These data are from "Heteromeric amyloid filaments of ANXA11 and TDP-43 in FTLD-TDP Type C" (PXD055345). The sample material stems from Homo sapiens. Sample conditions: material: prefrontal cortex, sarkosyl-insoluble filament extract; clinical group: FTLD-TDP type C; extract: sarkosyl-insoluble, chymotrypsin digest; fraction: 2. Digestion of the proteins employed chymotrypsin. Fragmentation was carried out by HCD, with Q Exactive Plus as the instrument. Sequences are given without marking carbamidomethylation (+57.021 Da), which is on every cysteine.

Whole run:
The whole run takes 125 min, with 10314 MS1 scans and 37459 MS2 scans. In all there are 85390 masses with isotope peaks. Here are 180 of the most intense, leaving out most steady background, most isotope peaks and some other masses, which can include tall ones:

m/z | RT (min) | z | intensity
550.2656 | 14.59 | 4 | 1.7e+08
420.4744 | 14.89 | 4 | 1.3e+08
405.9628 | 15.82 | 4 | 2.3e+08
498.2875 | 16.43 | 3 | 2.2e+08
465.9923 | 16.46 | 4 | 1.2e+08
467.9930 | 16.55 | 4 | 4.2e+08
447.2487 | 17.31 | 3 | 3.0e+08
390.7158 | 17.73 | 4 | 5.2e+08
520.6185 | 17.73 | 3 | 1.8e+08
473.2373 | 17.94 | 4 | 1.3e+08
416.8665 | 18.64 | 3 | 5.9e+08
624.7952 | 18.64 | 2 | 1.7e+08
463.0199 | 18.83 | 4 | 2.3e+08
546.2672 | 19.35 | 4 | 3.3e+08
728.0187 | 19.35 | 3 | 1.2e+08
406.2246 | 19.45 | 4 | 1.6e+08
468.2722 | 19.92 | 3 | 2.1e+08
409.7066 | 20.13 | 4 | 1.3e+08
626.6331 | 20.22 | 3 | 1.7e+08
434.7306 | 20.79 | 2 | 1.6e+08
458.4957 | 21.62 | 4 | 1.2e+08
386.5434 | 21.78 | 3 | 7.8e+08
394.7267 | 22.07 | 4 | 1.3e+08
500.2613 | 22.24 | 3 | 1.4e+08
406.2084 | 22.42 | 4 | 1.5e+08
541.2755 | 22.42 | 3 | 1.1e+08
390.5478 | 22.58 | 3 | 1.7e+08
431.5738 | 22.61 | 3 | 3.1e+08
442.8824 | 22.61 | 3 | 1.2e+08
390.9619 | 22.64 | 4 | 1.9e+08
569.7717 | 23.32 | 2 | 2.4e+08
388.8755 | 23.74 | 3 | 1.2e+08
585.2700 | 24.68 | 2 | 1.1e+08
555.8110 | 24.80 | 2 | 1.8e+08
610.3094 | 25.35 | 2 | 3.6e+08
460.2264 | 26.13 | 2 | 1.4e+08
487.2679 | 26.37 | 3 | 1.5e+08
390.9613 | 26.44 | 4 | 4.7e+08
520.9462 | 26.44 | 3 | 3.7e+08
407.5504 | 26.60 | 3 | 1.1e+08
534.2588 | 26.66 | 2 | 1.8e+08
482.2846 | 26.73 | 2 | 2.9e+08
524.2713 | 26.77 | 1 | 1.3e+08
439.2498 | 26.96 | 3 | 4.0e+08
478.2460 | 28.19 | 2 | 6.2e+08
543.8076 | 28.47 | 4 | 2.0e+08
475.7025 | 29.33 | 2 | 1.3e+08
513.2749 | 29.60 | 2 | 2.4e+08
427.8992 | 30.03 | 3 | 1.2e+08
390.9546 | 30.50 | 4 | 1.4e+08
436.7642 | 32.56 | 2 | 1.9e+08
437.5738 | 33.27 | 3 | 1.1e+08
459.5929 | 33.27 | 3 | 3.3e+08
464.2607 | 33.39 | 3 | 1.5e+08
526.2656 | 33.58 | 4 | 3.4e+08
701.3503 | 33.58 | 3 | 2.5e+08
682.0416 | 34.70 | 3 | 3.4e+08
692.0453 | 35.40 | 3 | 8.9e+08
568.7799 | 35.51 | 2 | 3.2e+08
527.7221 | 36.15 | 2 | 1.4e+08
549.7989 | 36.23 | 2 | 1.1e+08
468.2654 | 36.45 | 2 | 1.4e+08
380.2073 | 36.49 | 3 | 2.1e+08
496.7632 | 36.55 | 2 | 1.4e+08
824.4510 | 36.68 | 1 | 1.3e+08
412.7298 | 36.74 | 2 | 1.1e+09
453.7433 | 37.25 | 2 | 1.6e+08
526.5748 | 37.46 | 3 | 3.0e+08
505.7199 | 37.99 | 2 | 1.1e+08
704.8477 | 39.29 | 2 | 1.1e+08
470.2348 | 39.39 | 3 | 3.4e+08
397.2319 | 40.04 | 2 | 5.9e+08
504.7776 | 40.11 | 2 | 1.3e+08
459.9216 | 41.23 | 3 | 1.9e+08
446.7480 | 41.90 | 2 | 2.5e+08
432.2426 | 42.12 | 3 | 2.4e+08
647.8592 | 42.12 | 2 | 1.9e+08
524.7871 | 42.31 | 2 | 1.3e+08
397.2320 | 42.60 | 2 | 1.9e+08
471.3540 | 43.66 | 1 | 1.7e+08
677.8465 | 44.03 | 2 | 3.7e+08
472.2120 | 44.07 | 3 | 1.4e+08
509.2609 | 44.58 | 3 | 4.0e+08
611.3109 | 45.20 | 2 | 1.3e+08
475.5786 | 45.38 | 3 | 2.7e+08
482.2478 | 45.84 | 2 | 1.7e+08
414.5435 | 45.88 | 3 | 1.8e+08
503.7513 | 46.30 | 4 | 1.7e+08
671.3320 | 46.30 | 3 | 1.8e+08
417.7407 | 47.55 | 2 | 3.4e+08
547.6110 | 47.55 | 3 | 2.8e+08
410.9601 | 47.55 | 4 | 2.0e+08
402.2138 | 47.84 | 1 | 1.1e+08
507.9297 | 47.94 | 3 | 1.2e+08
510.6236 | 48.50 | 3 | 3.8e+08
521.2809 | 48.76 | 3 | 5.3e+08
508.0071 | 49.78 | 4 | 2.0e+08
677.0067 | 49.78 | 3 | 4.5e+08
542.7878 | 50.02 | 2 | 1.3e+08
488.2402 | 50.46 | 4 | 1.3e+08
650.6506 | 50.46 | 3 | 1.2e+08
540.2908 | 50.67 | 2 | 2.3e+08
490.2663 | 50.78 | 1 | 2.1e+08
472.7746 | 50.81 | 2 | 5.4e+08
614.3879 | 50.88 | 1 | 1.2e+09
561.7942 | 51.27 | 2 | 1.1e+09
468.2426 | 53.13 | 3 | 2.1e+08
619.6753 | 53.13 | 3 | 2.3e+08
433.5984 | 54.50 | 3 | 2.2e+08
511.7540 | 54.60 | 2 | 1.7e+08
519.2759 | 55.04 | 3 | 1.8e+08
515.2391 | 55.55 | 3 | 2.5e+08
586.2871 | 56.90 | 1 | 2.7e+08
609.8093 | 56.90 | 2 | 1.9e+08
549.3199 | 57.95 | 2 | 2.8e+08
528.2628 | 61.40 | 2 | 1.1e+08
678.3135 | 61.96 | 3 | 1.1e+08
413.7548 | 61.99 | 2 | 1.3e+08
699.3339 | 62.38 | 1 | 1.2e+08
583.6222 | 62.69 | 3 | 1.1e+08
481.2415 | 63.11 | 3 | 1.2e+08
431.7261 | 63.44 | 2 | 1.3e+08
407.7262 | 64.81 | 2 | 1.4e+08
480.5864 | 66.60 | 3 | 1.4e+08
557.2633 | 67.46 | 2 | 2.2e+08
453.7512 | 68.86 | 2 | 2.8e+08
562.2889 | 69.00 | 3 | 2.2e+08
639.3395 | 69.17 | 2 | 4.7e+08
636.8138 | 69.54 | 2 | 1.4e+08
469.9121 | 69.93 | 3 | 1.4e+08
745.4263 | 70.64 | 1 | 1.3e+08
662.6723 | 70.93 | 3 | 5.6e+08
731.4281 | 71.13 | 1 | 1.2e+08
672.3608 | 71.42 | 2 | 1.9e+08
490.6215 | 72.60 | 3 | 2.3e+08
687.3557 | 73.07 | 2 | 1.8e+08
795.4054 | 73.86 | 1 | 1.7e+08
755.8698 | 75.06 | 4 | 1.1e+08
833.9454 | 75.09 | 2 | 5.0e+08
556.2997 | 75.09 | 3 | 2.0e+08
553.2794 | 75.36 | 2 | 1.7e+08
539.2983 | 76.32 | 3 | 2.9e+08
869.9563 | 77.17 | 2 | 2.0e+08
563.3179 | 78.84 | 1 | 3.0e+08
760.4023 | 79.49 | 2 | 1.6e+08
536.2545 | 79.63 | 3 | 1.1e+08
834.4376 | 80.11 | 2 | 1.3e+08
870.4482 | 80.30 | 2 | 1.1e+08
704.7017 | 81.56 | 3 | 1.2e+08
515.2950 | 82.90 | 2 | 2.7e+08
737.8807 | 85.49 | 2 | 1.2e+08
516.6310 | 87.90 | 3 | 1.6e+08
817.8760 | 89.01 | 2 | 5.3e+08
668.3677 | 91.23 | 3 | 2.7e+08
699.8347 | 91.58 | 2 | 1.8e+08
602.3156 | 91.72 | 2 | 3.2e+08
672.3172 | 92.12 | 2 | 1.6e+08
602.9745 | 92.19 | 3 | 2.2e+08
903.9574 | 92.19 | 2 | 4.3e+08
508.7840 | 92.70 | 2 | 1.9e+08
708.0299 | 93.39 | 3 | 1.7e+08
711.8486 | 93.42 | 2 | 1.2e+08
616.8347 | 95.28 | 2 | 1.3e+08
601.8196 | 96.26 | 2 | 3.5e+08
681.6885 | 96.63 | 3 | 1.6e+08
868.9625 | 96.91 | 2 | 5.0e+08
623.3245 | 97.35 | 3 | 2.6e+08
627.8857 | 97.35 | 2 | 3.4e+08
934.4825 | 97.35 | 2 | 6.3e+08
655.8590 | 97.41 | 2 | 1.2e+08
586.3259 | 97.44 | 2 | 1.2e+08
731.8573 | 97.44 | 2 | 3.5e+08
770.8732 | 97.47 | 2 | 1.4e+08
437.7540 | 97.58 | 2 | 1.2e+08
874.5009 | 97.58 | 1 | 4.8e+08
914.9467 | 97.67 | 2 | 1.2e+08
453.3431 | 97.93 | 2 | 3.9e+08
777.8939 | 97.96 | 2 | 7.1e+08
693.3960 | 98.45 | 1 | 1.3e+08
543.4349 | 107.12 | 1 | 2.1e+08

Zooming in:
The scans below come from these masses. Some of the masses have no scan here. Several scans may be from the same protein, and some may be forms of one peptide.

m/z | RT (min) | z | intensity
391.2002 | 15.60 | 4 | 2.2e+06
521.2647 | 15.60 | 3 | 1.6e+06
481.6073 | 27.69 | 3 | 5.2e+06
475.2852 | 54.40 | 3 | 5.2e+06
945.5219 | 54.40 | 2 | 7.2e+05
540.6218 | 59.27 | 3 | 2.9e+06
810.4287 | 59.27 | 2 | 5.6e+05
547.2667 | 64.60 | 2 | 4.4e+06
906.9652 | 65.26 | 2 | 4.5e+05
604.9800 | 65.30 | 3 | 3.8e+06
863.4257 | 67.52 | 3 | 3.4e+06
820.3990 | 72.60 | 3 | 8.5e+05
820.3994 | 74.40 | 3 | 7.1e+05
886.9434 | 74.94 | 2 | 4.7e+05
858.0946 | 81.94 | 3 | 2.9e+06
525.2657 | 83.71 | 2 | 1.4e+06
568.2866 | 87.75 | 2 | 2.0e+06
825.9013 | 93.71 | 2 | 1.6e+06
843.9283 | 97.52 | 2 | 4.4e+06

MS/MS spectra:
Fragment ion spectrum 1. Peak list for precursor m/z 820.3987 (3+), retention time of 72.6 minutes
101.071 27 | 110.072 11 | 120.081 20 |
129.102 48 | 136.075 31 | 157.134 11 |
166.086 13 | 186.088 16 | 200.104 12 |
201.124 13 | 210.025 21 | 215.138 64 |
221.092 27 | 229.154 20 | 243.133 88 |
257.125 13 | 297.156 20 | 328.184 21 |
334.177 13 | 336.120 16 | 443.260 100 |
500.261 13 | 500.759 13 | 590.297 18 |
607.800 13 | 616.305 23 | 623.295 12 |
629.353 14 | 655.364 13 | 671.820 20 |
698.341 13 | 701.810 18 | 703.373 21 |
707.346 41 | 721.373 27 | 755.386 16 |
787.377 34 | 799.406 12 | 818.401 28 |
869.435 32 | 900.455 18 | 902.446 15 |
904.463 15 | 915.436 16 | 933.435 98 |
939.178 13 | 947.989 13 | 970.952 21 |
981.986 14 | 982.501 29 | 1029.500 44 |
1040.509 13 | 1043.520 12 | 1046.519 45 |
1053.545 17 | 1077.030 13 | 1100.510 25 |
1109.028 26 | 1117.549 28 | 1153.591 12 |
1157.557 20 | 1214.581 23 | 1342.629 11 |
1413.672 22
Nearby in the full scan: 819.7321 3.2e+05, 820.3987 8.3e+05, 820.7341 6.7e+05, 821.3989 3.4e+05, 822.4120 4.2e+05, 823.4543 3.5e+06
Rank 1: IEMEQRLEQGQAIDDLM(ox)PAQK, probability 99%
What each peak is: 443.260: y4 | 590.297: y5 | 703.373: y6 | 818.401: y7 | 933.435: y8 | 1046.519: y9 | 1117.549: y10 | 1043.520: y18++ | 1109.028: y19++ | 243.133: b2 | 787.377: b6 | 900.455: b7 | 1029.500: b8 | 1157.557: b9 | 1214.581: b10 | 607.800: b10++ | 1342.629: b11 | 671.820: b11++ | 1413.672: b12 | 707.346: b12++ | 129.102: y1-H2O | 869.435: y8-CH4SO | 915.436: y8-H2O | 1100.510: y10-NH3 | 1077.030: y19-CH4SO++ | 698.341: b12-H2O++ | 755.386: b13-NH3++ | 215.138: a2 | 186.088: int. QG | 200.104: int. QA | 257.125: int. GQA | 297.156: int. PAQ | 101.071: immonium Q

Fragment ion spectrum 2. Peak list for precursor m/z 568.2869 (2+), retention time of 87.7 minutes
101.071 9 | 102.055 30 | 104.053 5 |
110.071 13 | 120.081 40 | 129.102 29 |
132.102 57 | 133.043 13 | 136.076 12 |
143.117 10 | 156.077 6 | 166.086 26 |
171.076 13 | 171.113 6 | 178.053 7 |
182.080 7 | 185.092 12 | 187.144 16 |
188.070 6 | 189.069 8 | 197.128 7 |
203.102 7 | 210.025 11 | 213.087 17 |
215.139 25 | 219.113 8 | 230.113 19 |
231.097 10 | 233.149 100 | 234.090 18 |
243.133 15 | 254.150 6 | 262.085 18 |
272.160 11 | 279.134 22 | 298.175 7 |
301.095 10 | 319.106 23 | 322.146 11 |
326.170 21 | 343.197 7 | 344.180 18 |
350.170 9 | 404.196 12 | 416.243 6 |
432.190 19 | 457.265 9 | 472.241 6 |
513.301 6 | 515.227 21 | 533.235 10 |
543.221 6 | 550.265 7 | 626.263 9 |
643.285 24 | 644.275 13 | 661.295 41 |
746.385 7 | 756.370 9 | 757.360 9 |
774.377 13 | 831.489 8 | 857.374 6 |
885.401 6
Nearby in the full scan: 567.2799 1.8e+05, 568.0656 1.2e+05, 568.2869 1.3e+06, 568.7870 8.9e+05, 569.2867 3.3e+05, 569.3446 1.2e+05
Rank 1: CTGLTQIETL, probability 99%
What each peak is: 132.102: y1 | 233.149: y2 | 262.085: b2 | 319.106: b3 | 432.190: b4 | 533.235: b5 | 661.295: b6 | 774.377: b7 | 215.139: y2-H2O | 344.180: y3-H2O | 457.265: y4-H2O | 301.095: b3-H2O | 515.227: b5-H2O | 643.285: b6-H2O | 644.275: b6-NH3 | 756.370: b7-H2O | 757.360: b7-NH3 | 133.043: a1 | 234.090: a2 | 404.196: a4 | 746.385: a7 | 143.117: int. GL-CO | 171.113: int. GL | 203.102: int. ET-CO | 213.087: int. ET-H2O | 230.113: int. TQ | 231.097: int. ET | 243.133: int. IE | 254.150: int. TGL-H2O | 272.160: int. TGL | 343.197: int. LTQ | 472.241: int. TQIE | 101.071: immonium Q | 102.055: immonium E

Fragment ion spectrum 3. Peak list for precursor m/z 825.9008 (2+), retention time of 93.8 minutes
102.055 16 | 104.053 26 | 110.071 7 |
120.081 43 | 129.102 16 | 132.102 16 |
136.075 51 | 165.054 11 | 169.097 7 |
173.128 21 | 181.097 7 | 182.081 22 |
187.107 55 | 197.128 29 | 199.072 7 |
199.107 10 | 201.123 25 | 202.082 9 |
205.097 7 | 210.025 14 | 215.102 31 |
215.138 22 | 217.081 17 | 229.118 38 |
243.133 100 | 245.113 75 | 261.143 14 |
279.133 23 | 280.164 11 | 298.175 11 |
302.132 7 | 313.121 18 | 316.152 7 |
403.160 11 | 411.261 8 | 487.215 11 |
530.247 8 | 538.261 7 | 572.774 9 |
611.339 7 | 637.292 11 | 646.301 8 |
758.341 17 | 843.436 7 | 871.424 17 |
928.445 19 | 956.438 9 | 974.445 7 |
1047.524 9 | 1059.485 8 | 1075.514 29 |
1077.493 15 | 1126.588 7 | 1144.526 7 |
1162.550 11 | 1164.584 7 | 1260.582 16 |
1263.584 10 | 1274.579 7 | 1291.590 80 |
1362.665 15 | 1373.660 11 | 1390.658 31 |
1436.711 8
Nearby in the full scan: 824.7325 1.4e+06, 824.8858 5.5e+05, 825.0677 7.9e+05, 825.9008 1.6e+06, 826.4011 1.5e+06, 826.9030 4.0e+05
Rank 1: DVSNADRLGFSEVEL, probability 99%
What each peak is: 132.102: y1 | 261.143: y2 | 1164.584: y10 | 1436.711: y13 | 215.102: b2 | 302.132: b3 | 487.215: b5 | 758.341: b7 | 871.424: b8 | 928.445: b9 | 1075.514: b10 | 538.261: b10++ | 1162.550: b11 | 1291.590: b12 | 646.301: b12++ | 1390.658: b13 | 243.133: y2-H2O | 1144.526: b11-H2O | 572.774: b11-H2O++ | 637.292: b12-H2O++ | 187.107: a2 | 843.436: a8 | 1047.524: a10 | 1362.665: a13 | 199.072: int. SE-H2O | 201.123: int. EV-CO | 202.082: int. SN | 205.097: int. GF | 217.081: int. SE | 229.118: int. EV | 316.152: int. SEV | 102.055: immonium E | 120.081: immonium F

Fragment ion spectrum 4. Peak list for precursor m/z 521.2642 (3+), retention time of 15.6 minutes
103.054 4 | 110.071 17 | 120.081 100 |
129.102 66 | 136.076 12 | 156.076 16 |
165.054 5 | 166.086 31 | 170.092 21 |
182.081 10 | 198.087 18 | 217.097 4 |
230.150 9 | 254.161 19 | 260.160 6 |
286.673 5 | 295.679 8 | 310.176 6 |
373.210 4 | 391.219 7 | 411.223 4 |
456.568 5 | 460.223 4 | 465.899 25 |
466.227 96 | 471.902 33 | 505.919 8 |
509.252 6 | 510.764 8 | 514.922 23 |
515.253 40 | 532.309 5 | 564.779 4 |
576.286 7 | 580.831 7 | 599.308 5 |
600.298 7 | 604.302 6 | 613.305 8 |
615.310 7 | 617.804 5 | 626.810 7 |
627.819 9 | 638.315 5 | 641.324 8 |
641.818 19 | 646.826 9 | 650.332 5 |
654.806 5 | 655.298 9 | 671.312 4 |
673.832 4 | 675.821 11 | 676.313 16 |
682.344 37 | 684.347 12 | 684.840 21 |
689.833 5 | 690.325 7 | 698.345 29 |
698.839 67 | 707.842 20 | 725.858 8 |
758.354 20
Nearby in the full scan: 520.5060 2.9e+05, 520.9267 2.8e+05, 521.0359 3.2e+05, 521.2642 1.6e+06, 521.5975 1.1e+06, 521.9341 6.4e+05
Rank 1: RPHKATAEEMTKY, probability 99%
What each peak is: 182.081: y1 | 310.176: y2 | 411.223: y3 | 671.312: y5 | 254.161: b2 | 391.219: b3 | 260.160: b4++ | 295.679: b5++ | 510.764: b9++ | 576.286: b10++ | 626.810: b11++ | 373.210: b3-H2O | 286.673: b5-H2O++ | 617.804: b11-H2O++ | 682.344: b12-NH3++ | 110.071: immonium H | 136.076: immonium Y

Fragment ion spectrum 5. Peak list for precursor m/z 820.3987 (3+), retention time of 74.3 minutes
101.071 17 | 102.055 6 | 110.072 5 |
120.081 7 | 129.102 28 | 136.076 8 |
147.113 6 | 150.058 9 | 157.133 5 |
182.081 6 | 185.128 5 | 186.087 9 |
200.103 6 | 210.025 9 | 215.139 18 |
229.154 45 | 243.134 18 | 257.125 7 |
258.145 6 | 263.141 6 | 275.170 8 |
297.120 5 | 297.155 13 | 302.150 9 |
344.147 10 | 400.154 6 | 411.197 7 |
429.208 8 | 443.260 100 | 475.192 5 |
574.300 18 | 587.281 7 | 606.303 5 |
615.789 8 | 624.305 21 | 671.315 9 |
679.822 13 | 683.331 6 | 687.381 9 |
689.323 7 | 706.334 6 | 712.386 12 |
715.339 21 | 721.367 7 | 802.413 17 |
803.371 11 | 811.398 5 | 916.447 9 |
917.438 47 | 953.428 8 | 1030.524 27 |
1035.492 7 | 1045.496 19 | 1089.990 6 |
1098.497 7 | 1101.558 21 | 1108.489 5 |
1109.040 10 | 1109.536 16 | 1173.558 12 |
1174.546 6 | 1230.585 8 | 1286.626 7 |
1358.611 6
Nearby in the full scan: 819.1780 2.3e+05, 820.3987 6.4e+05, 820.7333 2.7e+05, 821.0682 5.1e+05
The same precursor as scan 1, but 2 min later. A modification may sit on another residue here, which would move the fragments between the two sites. Recurring here: scan 1's b2, y4 and y19++.
Rank 1: IEM(ox)EQRLEQGQAIDDLMPAQK, probability 99%
What each peak is: 147.113: y1 | 275.170: y2 | 443.260: y4 | 574.300: y5 | 687.381: y6 | 802.413: y7 | 917.438: y8 | 1030.524: y9 | 1101.558: y10 | 1286.626: y12 | 1109.040: y19++ | 243.134: b2 | 803.371: b6 | 916.447: b7 | 1045.496: b8 | 1173.558: b9 | 587.281: b9++ | 1230.585: b10 | 615.789: b10++ | 679.822: b11++ | 715.339: b12++ | 129.102: y1-H2O | 258.145: y2-NH3 | 606.303: y11-H2O++ | 671.315: b11-NH3++ | 706.334: b12-H2O++ | 215.139: a2 | 157.133: int. AI-CO | 185.128: int. AI | 186.087: int. QG | 200.103: int. QA | 257.125: int. GQA | 297.155: int. PAQ | 344.147: int. IDD | 101.071: immonium Q | 102.055: immonium E | 1109.536: y19++ iso1

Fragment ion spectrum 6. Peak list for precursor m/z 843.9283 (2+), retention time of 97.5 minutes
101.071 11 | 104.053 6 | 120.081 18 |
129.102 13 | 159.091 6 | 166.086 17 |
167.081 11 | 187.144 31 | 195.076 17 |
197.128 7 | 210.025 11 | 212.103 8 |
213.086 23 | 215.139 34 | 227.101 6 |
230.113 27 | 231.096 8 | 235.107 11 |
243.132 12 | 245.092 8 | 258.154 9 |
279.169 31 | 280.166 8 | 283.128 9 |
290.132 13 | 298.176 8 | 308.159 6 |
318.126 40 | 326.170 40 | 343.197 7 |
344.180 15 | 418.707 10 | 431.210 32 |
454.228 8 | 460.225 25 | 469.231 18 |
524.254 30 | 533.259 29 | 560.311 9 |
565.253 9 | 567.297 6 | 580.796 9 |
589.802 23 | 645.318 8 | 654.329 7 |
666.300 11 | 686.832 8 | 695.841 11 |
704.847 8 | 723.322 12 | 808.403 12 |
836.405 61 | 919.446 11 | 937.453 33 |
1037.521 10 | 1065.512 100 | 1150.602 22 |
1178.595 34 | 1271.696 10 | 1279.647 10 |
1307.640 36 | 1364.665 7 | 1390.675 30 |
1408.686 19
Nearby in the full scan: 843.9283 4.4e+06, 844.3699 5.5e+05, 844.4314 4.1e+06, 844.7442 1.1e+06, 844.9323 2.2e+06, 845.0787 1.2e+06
Rank 1: TRFCTGLTQIETLF, probability 99%
What each peak is: 166.086: y1 | 279.169: y2 | 258.154: b2 | 565.253: b4 | 666.300: b5 | 723.322: b6 | 836.405: b7 | 418.707: b7++ | 937.453: b8 | 469.231: b8++ | 1065.512: b9 | 533.259: b9++ | 1178.595: b10 | 589.802: b10++ | 1307.640: b11 | 654.329: b11++ | 1408.686: b12 | 704.847: b12++ | 919.446: b8-H2O | 460.225: b8-H2O++ | 524.254: b9-H2O++ | 580.796: b10-H2O++ | 645.318: b11-H2O++ | 1390.675: b12-H2O | 695.841: b12-H2O++ | 1037.521: a9 | 1150.602: a10 | 1279.647: a11 | 187.144: int. LT-CO | 197.128: int. LT-H2O | 212.103: int. TQ-H2O | 213.086: int. ET-H2O | 215.139: int. LT | 230.113: int. TQ | 231.096: int. ET | 243.132: int. IE | 326.170: int. IET-H2O | 343.197: int. LTQ | 344.180: int. IET | 101.071: immonium Q | 120.081: immonium F

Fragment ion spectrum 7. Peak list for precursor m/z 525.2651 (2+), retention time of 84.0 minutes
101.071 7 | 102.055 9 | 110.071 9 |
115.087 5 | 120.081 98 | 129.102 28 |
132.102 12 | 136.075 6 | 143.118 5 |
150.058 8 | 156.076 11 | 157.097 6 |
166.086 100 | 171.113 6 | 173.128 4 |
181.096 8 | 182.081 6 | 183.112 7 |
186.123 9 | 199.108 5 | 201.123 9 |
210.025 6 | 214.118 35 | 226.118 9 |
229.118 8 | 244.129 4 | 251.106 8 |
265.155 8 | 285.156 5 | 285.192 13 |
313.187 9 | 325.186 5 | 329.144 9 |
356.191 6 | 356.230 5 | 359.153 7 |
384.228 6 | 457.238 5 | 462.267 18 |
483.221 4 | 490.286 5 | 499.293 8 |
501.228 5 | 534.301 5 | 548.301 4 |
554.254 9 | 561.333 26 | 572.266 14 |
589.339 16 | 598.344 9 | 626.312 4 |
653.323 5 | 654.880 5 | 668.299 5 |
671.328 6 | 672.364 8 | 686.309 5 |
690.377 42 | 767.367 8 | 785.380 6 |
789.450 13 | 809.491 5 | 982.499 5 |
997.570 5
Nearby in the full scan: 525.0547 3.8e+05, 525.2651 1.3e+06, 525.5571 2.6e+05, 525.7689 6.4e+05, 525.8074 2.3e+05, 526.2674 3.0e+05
Rank 1: GGVDTAAVGGVF, probability 99%
What each peak is: 166.086: y1 | 265.155: y2 | 214.118: b3 | 329.144: b4 | 501.228: b6 | 572.266: b7 | 671.328: b8 | 785.380: b10 | 483.221: b6-H2O | 554.254: b7-H2O | 653.323: b8-H2O | 767.367: b10-H2O | 186.123: a3 | 129.102: int. GV-CO | 143.118: int. AV-CO | 157.097: int. GV | 171.113: int. AV | 226.118: int. TAA-H2O | 244.129: int. TAA | 285.156: int. AVGG | 313.187: int. VGGV | 359.153: int. DTAA | 120.081: immonium F

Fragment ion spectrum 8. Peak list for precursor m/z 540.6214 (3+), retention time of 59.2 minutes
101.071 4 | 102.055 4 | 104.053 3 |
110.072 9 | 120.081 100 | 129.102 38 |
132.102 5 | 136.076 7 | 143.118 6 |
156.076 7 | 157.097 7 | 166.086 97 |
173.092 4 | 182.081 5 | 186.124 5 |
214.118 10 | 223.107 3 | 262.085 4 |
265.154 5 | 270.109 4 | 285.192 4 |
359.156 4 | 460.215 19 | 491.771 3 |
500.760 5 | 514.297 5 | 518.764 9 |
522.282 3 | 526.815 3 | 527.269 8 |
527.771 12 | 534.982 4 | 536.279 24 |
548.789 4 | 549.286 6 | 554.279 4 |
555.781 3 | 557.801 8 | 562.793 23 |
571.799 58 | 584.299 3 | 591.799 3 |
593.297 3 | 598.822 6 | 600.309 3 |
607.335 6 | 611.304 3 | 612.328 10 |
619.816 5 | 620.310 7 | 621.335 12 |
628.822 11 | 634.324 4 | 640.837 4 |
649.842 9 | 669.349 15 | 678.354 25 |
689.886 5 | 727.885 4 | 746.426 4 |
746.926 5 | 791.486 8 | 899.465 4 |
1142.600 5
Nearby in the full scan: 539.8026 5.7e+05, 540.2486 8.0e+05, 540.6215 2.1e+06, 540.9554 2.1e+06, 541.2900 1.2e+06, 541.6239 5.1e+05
Against scan 7, the neutral mass is about 570.33 Da heavier. Recurring here: scan 7's y1 and y2. Moved by the same mass: scan 7's b4 to 899.465 (b9 here), b7 to 1142.600 (b12 here).
Rank 1: QKRGTGGVDTAAVGGVF, probability 99%
What each peak is: 166.086: y1 | 265.154: y2 | 899.465: b9 | 500.760: b10++ | 536.279: b11++ | 1142.600: b12 | 571.799: b12++ | 621.335: b13++ | 649.842: b14++ | 678.354: b15++ | 727.885: b16++ | 120.081: b2-H2O++ | 527.269: b11-H2O++ | 527.771: b11-NH3++ | 562.793: b12-H2O++ | 612.328: b13-H2O++ | 640.837: b14-H2O++ | 669.349: b15-H2O++ | 101.071: a1 | 129.102: int. GV-CO | 157.097: int. GV | 173.092: int. TA | 214.118: int. GGV | 359.156: int. DTAA

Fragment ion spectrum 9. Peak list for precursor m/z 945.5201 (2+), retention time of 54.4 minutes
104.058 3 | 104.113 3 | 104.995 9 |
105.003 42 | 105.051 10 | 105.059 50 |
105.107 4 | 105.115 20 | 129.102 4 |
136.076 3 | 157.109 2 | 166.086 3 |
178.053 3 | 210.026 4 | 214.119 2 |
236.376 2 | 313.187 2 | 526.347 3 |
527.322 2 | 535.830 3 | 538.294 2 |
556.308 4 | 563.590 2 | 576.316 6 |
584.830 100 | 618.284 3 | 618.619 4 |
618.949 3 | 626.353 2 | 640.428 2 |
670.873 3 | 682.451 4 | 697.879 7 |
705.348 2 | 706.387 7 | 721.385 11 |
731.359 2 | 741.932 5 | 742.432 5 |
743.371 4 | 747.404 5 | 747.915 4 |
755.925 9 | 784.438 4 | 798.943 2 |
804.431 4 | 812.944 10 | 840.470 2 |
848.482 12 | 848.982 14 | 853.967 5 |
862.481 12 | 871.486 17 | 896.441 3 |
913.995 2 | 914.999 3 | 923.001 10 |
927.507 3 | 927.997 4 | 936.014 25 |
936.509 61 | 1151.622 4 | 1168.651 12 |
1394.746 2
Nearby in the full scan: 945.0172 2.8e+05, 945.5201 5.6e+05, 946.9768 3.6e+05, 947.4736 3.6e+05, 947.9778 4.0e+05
Rank 1: RLQKRGTGGVDTAAVGGVF isolated at M+1, probability 99%
What each peak is: 166.086: y1 | 721.385: y8 | 526.347: b4 | 682.451: b5 | 527.322: b10++ | 1168.651: b11 | 584.830: b11++ | 670.873: b13++ | 706.387: b14++ | 755.925: b15++ | 784.438: b16++ | 812.944: b17++ | 862.481: b18++ | 1151.622: b11-NH3 | 576.316: b11-NH3++ | 626.353: b12-H2O++ | 1394.746: b14-NH3 | 697.879: b14-NH3++ | 747.404: b15-NH3++ | 804.431: b17-NH3++ | 853.967: b18-NH3++ | 936.014: p-H2O++ | 936.509: p-NH3++ | 214.119: int. GGV | 313.187: int. VGGV

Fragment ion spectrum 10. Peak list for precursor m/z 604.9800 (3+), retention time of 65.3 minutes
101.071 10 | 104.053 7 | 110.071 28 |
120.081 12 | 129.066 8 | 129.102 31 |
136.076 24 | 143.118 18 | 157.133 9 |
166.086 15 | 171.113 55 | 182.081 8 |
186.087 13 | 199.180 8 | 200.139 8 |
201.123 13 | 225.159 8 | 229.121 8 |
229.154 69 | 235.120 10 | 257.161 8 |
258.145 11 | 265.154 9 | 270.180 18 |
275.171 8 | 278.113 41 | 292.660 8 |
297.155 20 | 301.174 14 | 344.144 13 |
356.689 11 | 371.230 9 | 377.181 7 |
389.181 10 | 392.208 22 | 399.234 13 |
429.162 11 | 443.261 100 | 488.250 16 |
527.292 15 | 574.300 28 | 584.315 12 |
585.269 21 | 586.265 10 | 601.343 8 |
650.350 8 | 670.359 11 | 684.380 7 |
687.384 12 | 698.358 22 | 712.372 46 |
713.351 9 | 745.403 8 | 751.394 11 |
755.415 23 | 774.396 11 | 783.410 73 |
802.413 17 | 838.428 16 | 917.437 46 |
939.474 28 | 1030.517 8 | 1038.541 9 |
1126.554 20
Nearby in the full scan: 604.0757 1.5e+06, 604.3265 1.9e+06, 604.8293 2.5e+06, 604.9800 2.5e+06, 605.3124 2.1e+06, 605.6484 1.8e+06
Against scan 5, the neutral mass is about 646.26 Da lighter. The peaks in common include that scan's y2, y4, y5, y6, y7, y8 and y9. Moved by the same mass, divided by the ion's charge: scan 5's b8 to 399.234 (b3 here), b9 to 527.292 (b4 here), b10 to 584.315 (b5 here), b10++ to 292.660 (b5++ here), b11++ to 356.689 (b6++ here).
Rank 1: RLEQGQAIDDLMPAQK, probability 99%
What each peak is: 275.171: y2 | 443.261: y4 | 574.300: y5 | 687.384: y6 | 802.413: y7 | 917.437: y8 | 1030.517: y9 | 399.234: b3 | 527.292: b4 | 584.315: b5 | 292.660: b5++ | 712.372: b6 | 356.689: b6++ | 783.410: b7 | 392.208: b7++ | 1126.554: b10 | 129.102: y1-H2O | 257.161: y2-H2O | 258.145: y2-NH3 | 670.359: y6-NH3 | 684.380: a6 | 755.415: a7 | 297.155: int. PAQ | 344.144: int. IDD | 101.071: immonium Q | 104.053: immonium M

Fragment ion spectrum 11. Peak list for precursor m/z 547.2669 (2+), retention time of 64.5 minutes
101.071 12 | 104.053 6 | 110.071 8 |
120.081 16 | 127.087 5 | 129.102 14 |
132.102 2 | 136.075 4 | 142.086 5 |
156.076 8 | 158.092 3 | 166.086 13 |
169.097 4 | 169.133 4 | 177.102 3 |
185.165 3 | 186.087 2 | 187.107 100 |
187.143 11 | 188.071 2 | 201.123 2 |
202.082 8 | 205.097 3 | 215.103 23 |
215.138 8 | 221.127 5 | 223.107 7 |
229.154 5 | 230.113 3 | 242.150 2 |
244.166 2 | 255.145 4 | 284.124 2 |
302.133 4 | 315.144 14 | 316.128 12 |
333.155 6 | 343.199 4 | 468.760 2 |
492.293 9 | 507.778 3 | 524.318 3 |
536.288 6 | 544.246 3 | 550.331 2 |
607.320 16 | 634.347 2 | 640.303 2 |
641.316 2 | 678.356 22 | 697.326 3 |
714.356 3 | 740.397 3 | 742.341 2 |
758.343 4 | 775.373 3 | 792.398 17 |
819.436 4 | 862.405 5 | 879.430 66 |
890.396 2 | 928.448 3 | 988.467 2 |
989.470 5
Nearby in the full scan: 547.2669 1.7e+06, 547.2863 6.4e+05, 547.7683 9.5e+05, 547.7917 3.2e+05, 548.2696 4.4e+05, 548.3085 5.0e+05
Compared with scan 3, the neutral mass is about 557.27 Da lighter. Shared peaks include that scan's b2, b3, b7 and b9. Moved by the same mass: that scan's y10 to 607.320 (y5 here), y13 to 879.430 (y8 here).
Rank 1: DVSNADRLGF, probability 99%
What each peak is: 166.086: y1 | 223.107: y2 | 492.293: y4 | 607.320: y5 | 678.356: y6 | 792.398: y7 | 879.430: y8 | 215.103: b2 | 302.133: b3 | 758.343: b7 | 928.448: b9 | 205.097: y2-H2O | 775.373: y7-NH3 | 862.405: y8-NH3 | 284.124: b3-H2O | 187.107: a2 | 158.092: int. NA-CO | 186.087: int. NA | 202.082: int. SN | 120.081: immonium F

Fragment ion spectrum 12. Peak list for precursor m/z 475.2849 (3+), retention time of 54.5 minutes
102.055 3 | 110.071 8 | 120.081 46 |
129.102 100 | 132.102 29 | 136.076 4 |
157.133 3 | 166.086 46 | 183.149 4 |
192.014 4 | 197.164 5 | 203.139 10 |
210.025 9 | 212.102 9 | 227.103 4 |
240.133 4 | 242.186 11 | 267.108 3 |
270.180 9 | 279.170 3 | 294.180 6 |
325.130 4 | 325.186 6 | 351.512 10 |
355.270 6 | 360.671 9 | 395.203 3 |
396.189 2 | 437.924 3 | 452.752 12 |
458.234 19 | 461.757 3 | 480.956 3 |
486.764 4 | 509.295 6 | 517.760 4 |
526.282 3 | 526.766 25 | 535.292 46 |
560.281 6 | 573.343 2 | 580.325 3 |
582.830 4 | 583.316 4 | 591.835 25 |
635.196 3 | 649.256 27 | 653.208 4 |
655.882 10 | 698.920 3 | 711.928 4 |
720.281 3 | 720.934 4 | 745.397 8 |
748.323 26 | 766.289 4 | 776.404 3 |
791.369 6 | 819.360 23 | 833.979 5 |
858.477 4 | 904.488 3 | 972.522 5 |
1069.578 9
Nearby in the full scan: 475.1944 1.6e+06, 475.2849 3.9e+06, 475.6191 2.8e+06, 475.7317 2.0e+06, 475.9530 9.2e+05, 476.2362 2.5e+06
Rank 1: IKLPNLGKHEKF, probability 99%
What each peak is: 166.086: y1 | 294.180: y2 | 560.281: y4 | 745.397: y6 | 858.477: y7 | 972.522: y8 | 486.764: y8++ | 1069.578: y9 | 535.292: y9++ | 591.835: y10++ | 655.882: y11++ | 242.186: b2 | 355.270: b3 | 526.282: y9-H2O++ | 582.830: y10-H2O++ | 583.316: y10-NH3++ | 325.186: int. LPN | 395.203: int. KHE | 102.055: immonium E | 110.071: immonium H | 120.081: immonium F

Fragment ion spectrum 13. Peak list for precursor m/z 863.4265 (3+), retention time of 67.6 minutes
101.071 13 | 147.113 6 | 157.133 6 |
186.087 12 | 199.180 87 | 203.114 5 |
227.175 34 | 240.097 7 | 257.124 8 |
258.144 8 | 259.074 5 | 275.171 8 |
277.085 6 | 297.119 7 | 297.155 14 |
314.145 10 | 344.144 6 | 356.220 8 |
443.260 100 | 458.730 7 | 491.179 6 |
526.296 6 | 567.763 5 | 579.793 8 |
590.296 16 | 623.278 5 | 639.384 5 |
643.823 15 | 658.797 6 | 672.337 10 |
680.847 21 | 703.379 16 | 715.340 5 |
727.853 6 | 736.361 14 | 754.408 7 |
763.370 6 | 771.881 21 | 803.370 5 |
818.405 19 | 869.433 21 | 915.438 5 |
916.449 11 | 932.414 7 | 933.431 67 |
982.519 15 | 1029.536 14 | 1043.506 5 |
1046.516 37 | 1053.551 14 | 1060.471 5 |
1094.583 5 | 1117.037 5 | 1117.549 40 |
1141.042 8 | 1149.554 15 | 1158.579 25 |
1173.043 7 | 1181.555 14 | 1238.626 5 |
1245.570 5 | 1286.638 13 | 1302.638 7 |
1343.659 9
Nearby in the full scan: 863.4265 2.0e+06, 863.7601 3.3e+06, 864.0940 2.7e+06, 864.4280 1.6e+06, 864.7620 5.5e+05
Against scan 1, the neutral mass is about 129.08 Da heavier. The peaks in common include that scan's y4, y5, y6, y7, y8, y9, y10 and y18++. Moved by the same mass: that scan's b6 to 916.449 (b7 here), b7 to 1029.536 (b8 here), b8 to 1158.579 (b9 here), b9 to 1286.638 (b10 here), b10 to 1343.659 (b11 here).
Rank 1: LIEM(ox)EQRLEQGQAIDDLM(ox)PAQK, probability 99%
What each peak is: 147.113: y1 | 275.171: y2 | 443.260: y4 | 590.296: y5 | 703.379: y6 | 818.405: y7 | 933.431: y8 | 1046.516: y9 | 1117.549: y10 | 1302.638: y12 | 1043.506: y18++ | 1117.037: y19++ | 1181.555: y20++ | 227.175: b2 | 356.220: b3 | 916.449: b7 | 458.730: b7++ | 1029.536: b8 | 1158.579: b9 | 579.793: b9++ | 1286.638: b10 | 643.823: b10++ | 1343.659: b11 | 672.337: b11++ | 736.361: b12++ | 771.881: b13++ | 258.144: y2-NH3 | 526.296: y5-CH4SO | 639.384: y6-CH4SO | 754.408: y7-CH4SO | 869.433: y8-CH4SO | 982.519: y9-CH4SO | 1053.551: y10-CH4SO | 1238.626: y12-CH4SO | 1149.554: y20-CH4SO++ | 1173.043: y20-NH3++ | 1094.583: b9-CH4SO | 727.853: b12-NH3++ | 763.370: b13-NH3++ | 199.180: a2 | 186.087: int. QG | 257.124: int. GQA | 259.074: int. EM(ox)-H2O | 277.085: int. EM(ox) | 297.155: int. PAQ | 314.145: int. QGQ | 344.144: int. IDD | 491.179: int. DDLM(ox) | 101.071: immonium Q

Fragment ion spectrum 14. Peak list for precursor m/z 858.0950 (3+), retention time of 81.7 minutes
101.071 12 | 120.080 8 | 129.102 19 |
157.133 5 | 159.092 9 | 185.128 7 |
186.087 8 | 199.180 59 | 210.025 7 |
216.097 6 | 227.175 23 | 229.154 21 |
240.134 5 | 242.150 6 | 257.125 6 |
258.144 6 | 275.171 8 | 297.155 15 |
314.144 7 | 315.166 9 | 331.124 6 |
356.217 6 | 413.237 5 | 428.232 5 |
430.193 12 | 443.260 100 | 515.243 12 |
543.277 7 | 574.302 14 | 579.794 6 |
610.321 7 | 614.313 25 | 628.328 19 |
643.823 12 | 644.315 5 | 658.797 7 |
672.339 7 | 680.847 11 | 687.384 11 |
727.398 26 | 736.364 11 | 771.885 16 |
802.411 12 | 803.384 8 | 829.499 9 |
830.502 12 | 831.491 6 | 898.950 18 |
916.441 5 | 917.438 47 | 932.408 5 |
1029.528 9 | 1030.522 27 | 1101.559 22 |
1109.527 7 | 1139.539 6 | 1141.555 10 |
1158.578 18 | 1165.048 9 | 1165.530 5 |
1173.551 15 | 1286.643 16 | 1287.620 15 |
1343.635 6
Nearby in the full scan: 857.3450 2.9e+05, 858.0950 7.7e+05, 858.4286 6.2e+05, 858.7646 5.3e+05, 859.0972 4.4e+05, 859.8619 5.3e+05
Relative to scan 13, this peptide measures about 15.99 Da lighter. The peaks in common include scan 13's b9++, b10, b10++, b11++, b12++, b13++, y2 and y4. Moved by the same mass: scan 13's y5 to 574.302, y6 to 687.384, y7 to 802.411, y8 to 917.438, y9 to 1030.522.
Rank 1: LIEM(ox)EQRLEQGQAIDDLMPAQK, probability 99%
What each peak is: 275.171: y2 | 443.260: y4 | 574.302: y5 | 687.384: y6 | 802.411: y7 | 917.438: y8 | 1030.522: y9 | 1101.559: y10 | 1173.551: y20++ | 227.175: b2 | 356.217: b3 | 1029.528: b8 | 1158.578: b9 | 579.794: b9++ | 1286.643: b10 | 643.823: b10++ | 672.339: b11++ | 736.364: b12++ | 771.885: b13++ | 129.102: y1-H2O | 258.144: y2-NH3 | 1165.048: y20-NH3++ | 1141.555: b9-NH3 | 199.180: a2 | 157.133: int. AI-CO | 185.128: int. AI | 186.087: int. QG | 257.125: int. GQA | 297.155: int. PAQ | 314.144: int. QGQ | 101.071: immonium Q

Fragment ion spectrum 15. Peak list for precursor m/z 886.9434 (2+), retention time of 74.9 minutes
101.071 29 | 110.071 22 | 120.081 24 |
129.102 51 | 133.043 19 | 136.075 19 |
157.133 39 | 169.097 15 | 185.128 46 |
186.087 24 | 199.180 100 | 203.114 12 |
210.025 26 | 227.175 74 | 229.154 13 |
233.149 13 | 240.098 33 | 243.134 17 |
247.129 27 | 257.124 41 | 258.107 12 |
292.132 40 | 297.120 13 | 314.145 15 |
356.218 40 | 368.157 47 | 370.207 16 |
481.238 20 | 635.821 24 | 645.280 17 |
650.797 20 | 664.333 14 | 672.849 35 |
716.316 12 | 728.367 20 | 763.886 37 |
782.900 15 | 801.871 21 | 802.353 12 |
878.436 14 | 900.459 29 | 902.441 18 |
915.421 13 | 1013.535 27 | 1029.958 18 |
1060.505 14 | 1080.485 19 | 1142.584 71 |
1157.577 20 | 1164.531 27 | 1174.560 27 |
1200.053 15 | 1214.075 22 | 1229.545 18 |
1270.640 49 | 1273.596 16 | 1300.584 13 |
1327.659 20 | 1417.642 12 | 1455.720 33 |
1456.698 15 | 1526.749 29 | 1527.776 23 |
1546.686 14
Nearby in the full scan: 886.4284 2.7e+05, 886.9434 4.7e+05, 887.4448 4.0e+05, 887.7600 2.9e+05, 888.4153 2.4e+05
Rank 1: LIEMEQRLEQGQAID, probability 99%
What each peak is: 247.129: y2 | 1157.577: y10 | 1546.686: y13 | 227.175: b2 | 356.218: b3 | 900.459: b7 | 1013.535: b8 | 1142.584: b9 | 1270.640: b10 | 635.821: b10++ | 1327.659: b11 | 664.333: b11++ | 1455.720: b12 | 728.367: b12++ | 1526.749: b13 | 763.886: b13++ | 199.180: a2 | 878.436: p-NH3++ | 257.124: int. GQA | 314.145: int. QGQ | 370.207: int. GQAI | 101.071: immonium Q

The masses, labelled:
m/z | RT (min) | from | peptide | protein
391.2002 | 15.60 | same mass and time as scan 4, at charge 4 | RPHKATAEEMTKY | HDAC2
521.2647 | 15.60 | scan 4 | RPHKATAEEMTKY | HDAC2
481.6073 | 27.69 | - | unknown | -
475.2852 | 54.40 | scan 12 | IKLPNLGKHEKF | CKB
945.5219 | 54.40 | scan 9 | RLQKRGTGGVDTAAVGGVF isolated at M+1 | CKB
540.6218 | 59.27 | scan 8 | QKRGTGGVDTAAVGGVF | CKB
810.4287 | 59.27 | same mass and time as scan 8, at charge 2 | QKRGTGGVDTAAVGGVF | CKB
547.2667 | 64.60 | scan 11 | DVSNADRLGF | CKB
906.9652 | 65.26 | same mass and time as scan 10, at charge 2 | RLEQGQAIDDLMPAQK | CKB
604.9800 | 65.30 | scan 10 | RLEQGQAIDDLMPAQK | CKB
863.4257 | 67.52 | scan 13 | LIEM(ox)EQRLEQGQAIDDLM(ox)PAQK | CKB
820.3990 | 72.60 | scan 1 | IEMEQRLEQGQAIDDLM(ox)PAQK | CKB
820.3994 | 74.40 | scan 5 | IEM(ox)EQRLEQGQAIDDLMPAQK | CKB
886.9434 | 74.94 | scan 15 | LIEMEQRLEQGQAID | CKB
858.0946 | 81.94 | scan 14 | LIEM(ox)EQRLEQGQAIDDLMPAQK | CKB
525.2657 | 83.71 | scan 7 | GGVDTAAVGGVF | CKB
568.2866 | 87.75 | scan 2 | CTGLTQIETL | CKB
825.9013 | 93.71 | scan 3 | DVSNADRLGFSEVEL | CKB
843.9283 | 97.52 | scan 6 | TRFCTGLTQIETLF | CKB

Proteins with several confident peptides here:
- Scans 1, 2, 3, 5, 6, 7, 8, 9, 10, 11, 12, 13, 14 and 15: 12 peptides of Creatine kinase B-type (CKB, P12277). These scans cover residues 251-264, 297-308, 316-349 and 360-381 of its 381 residues.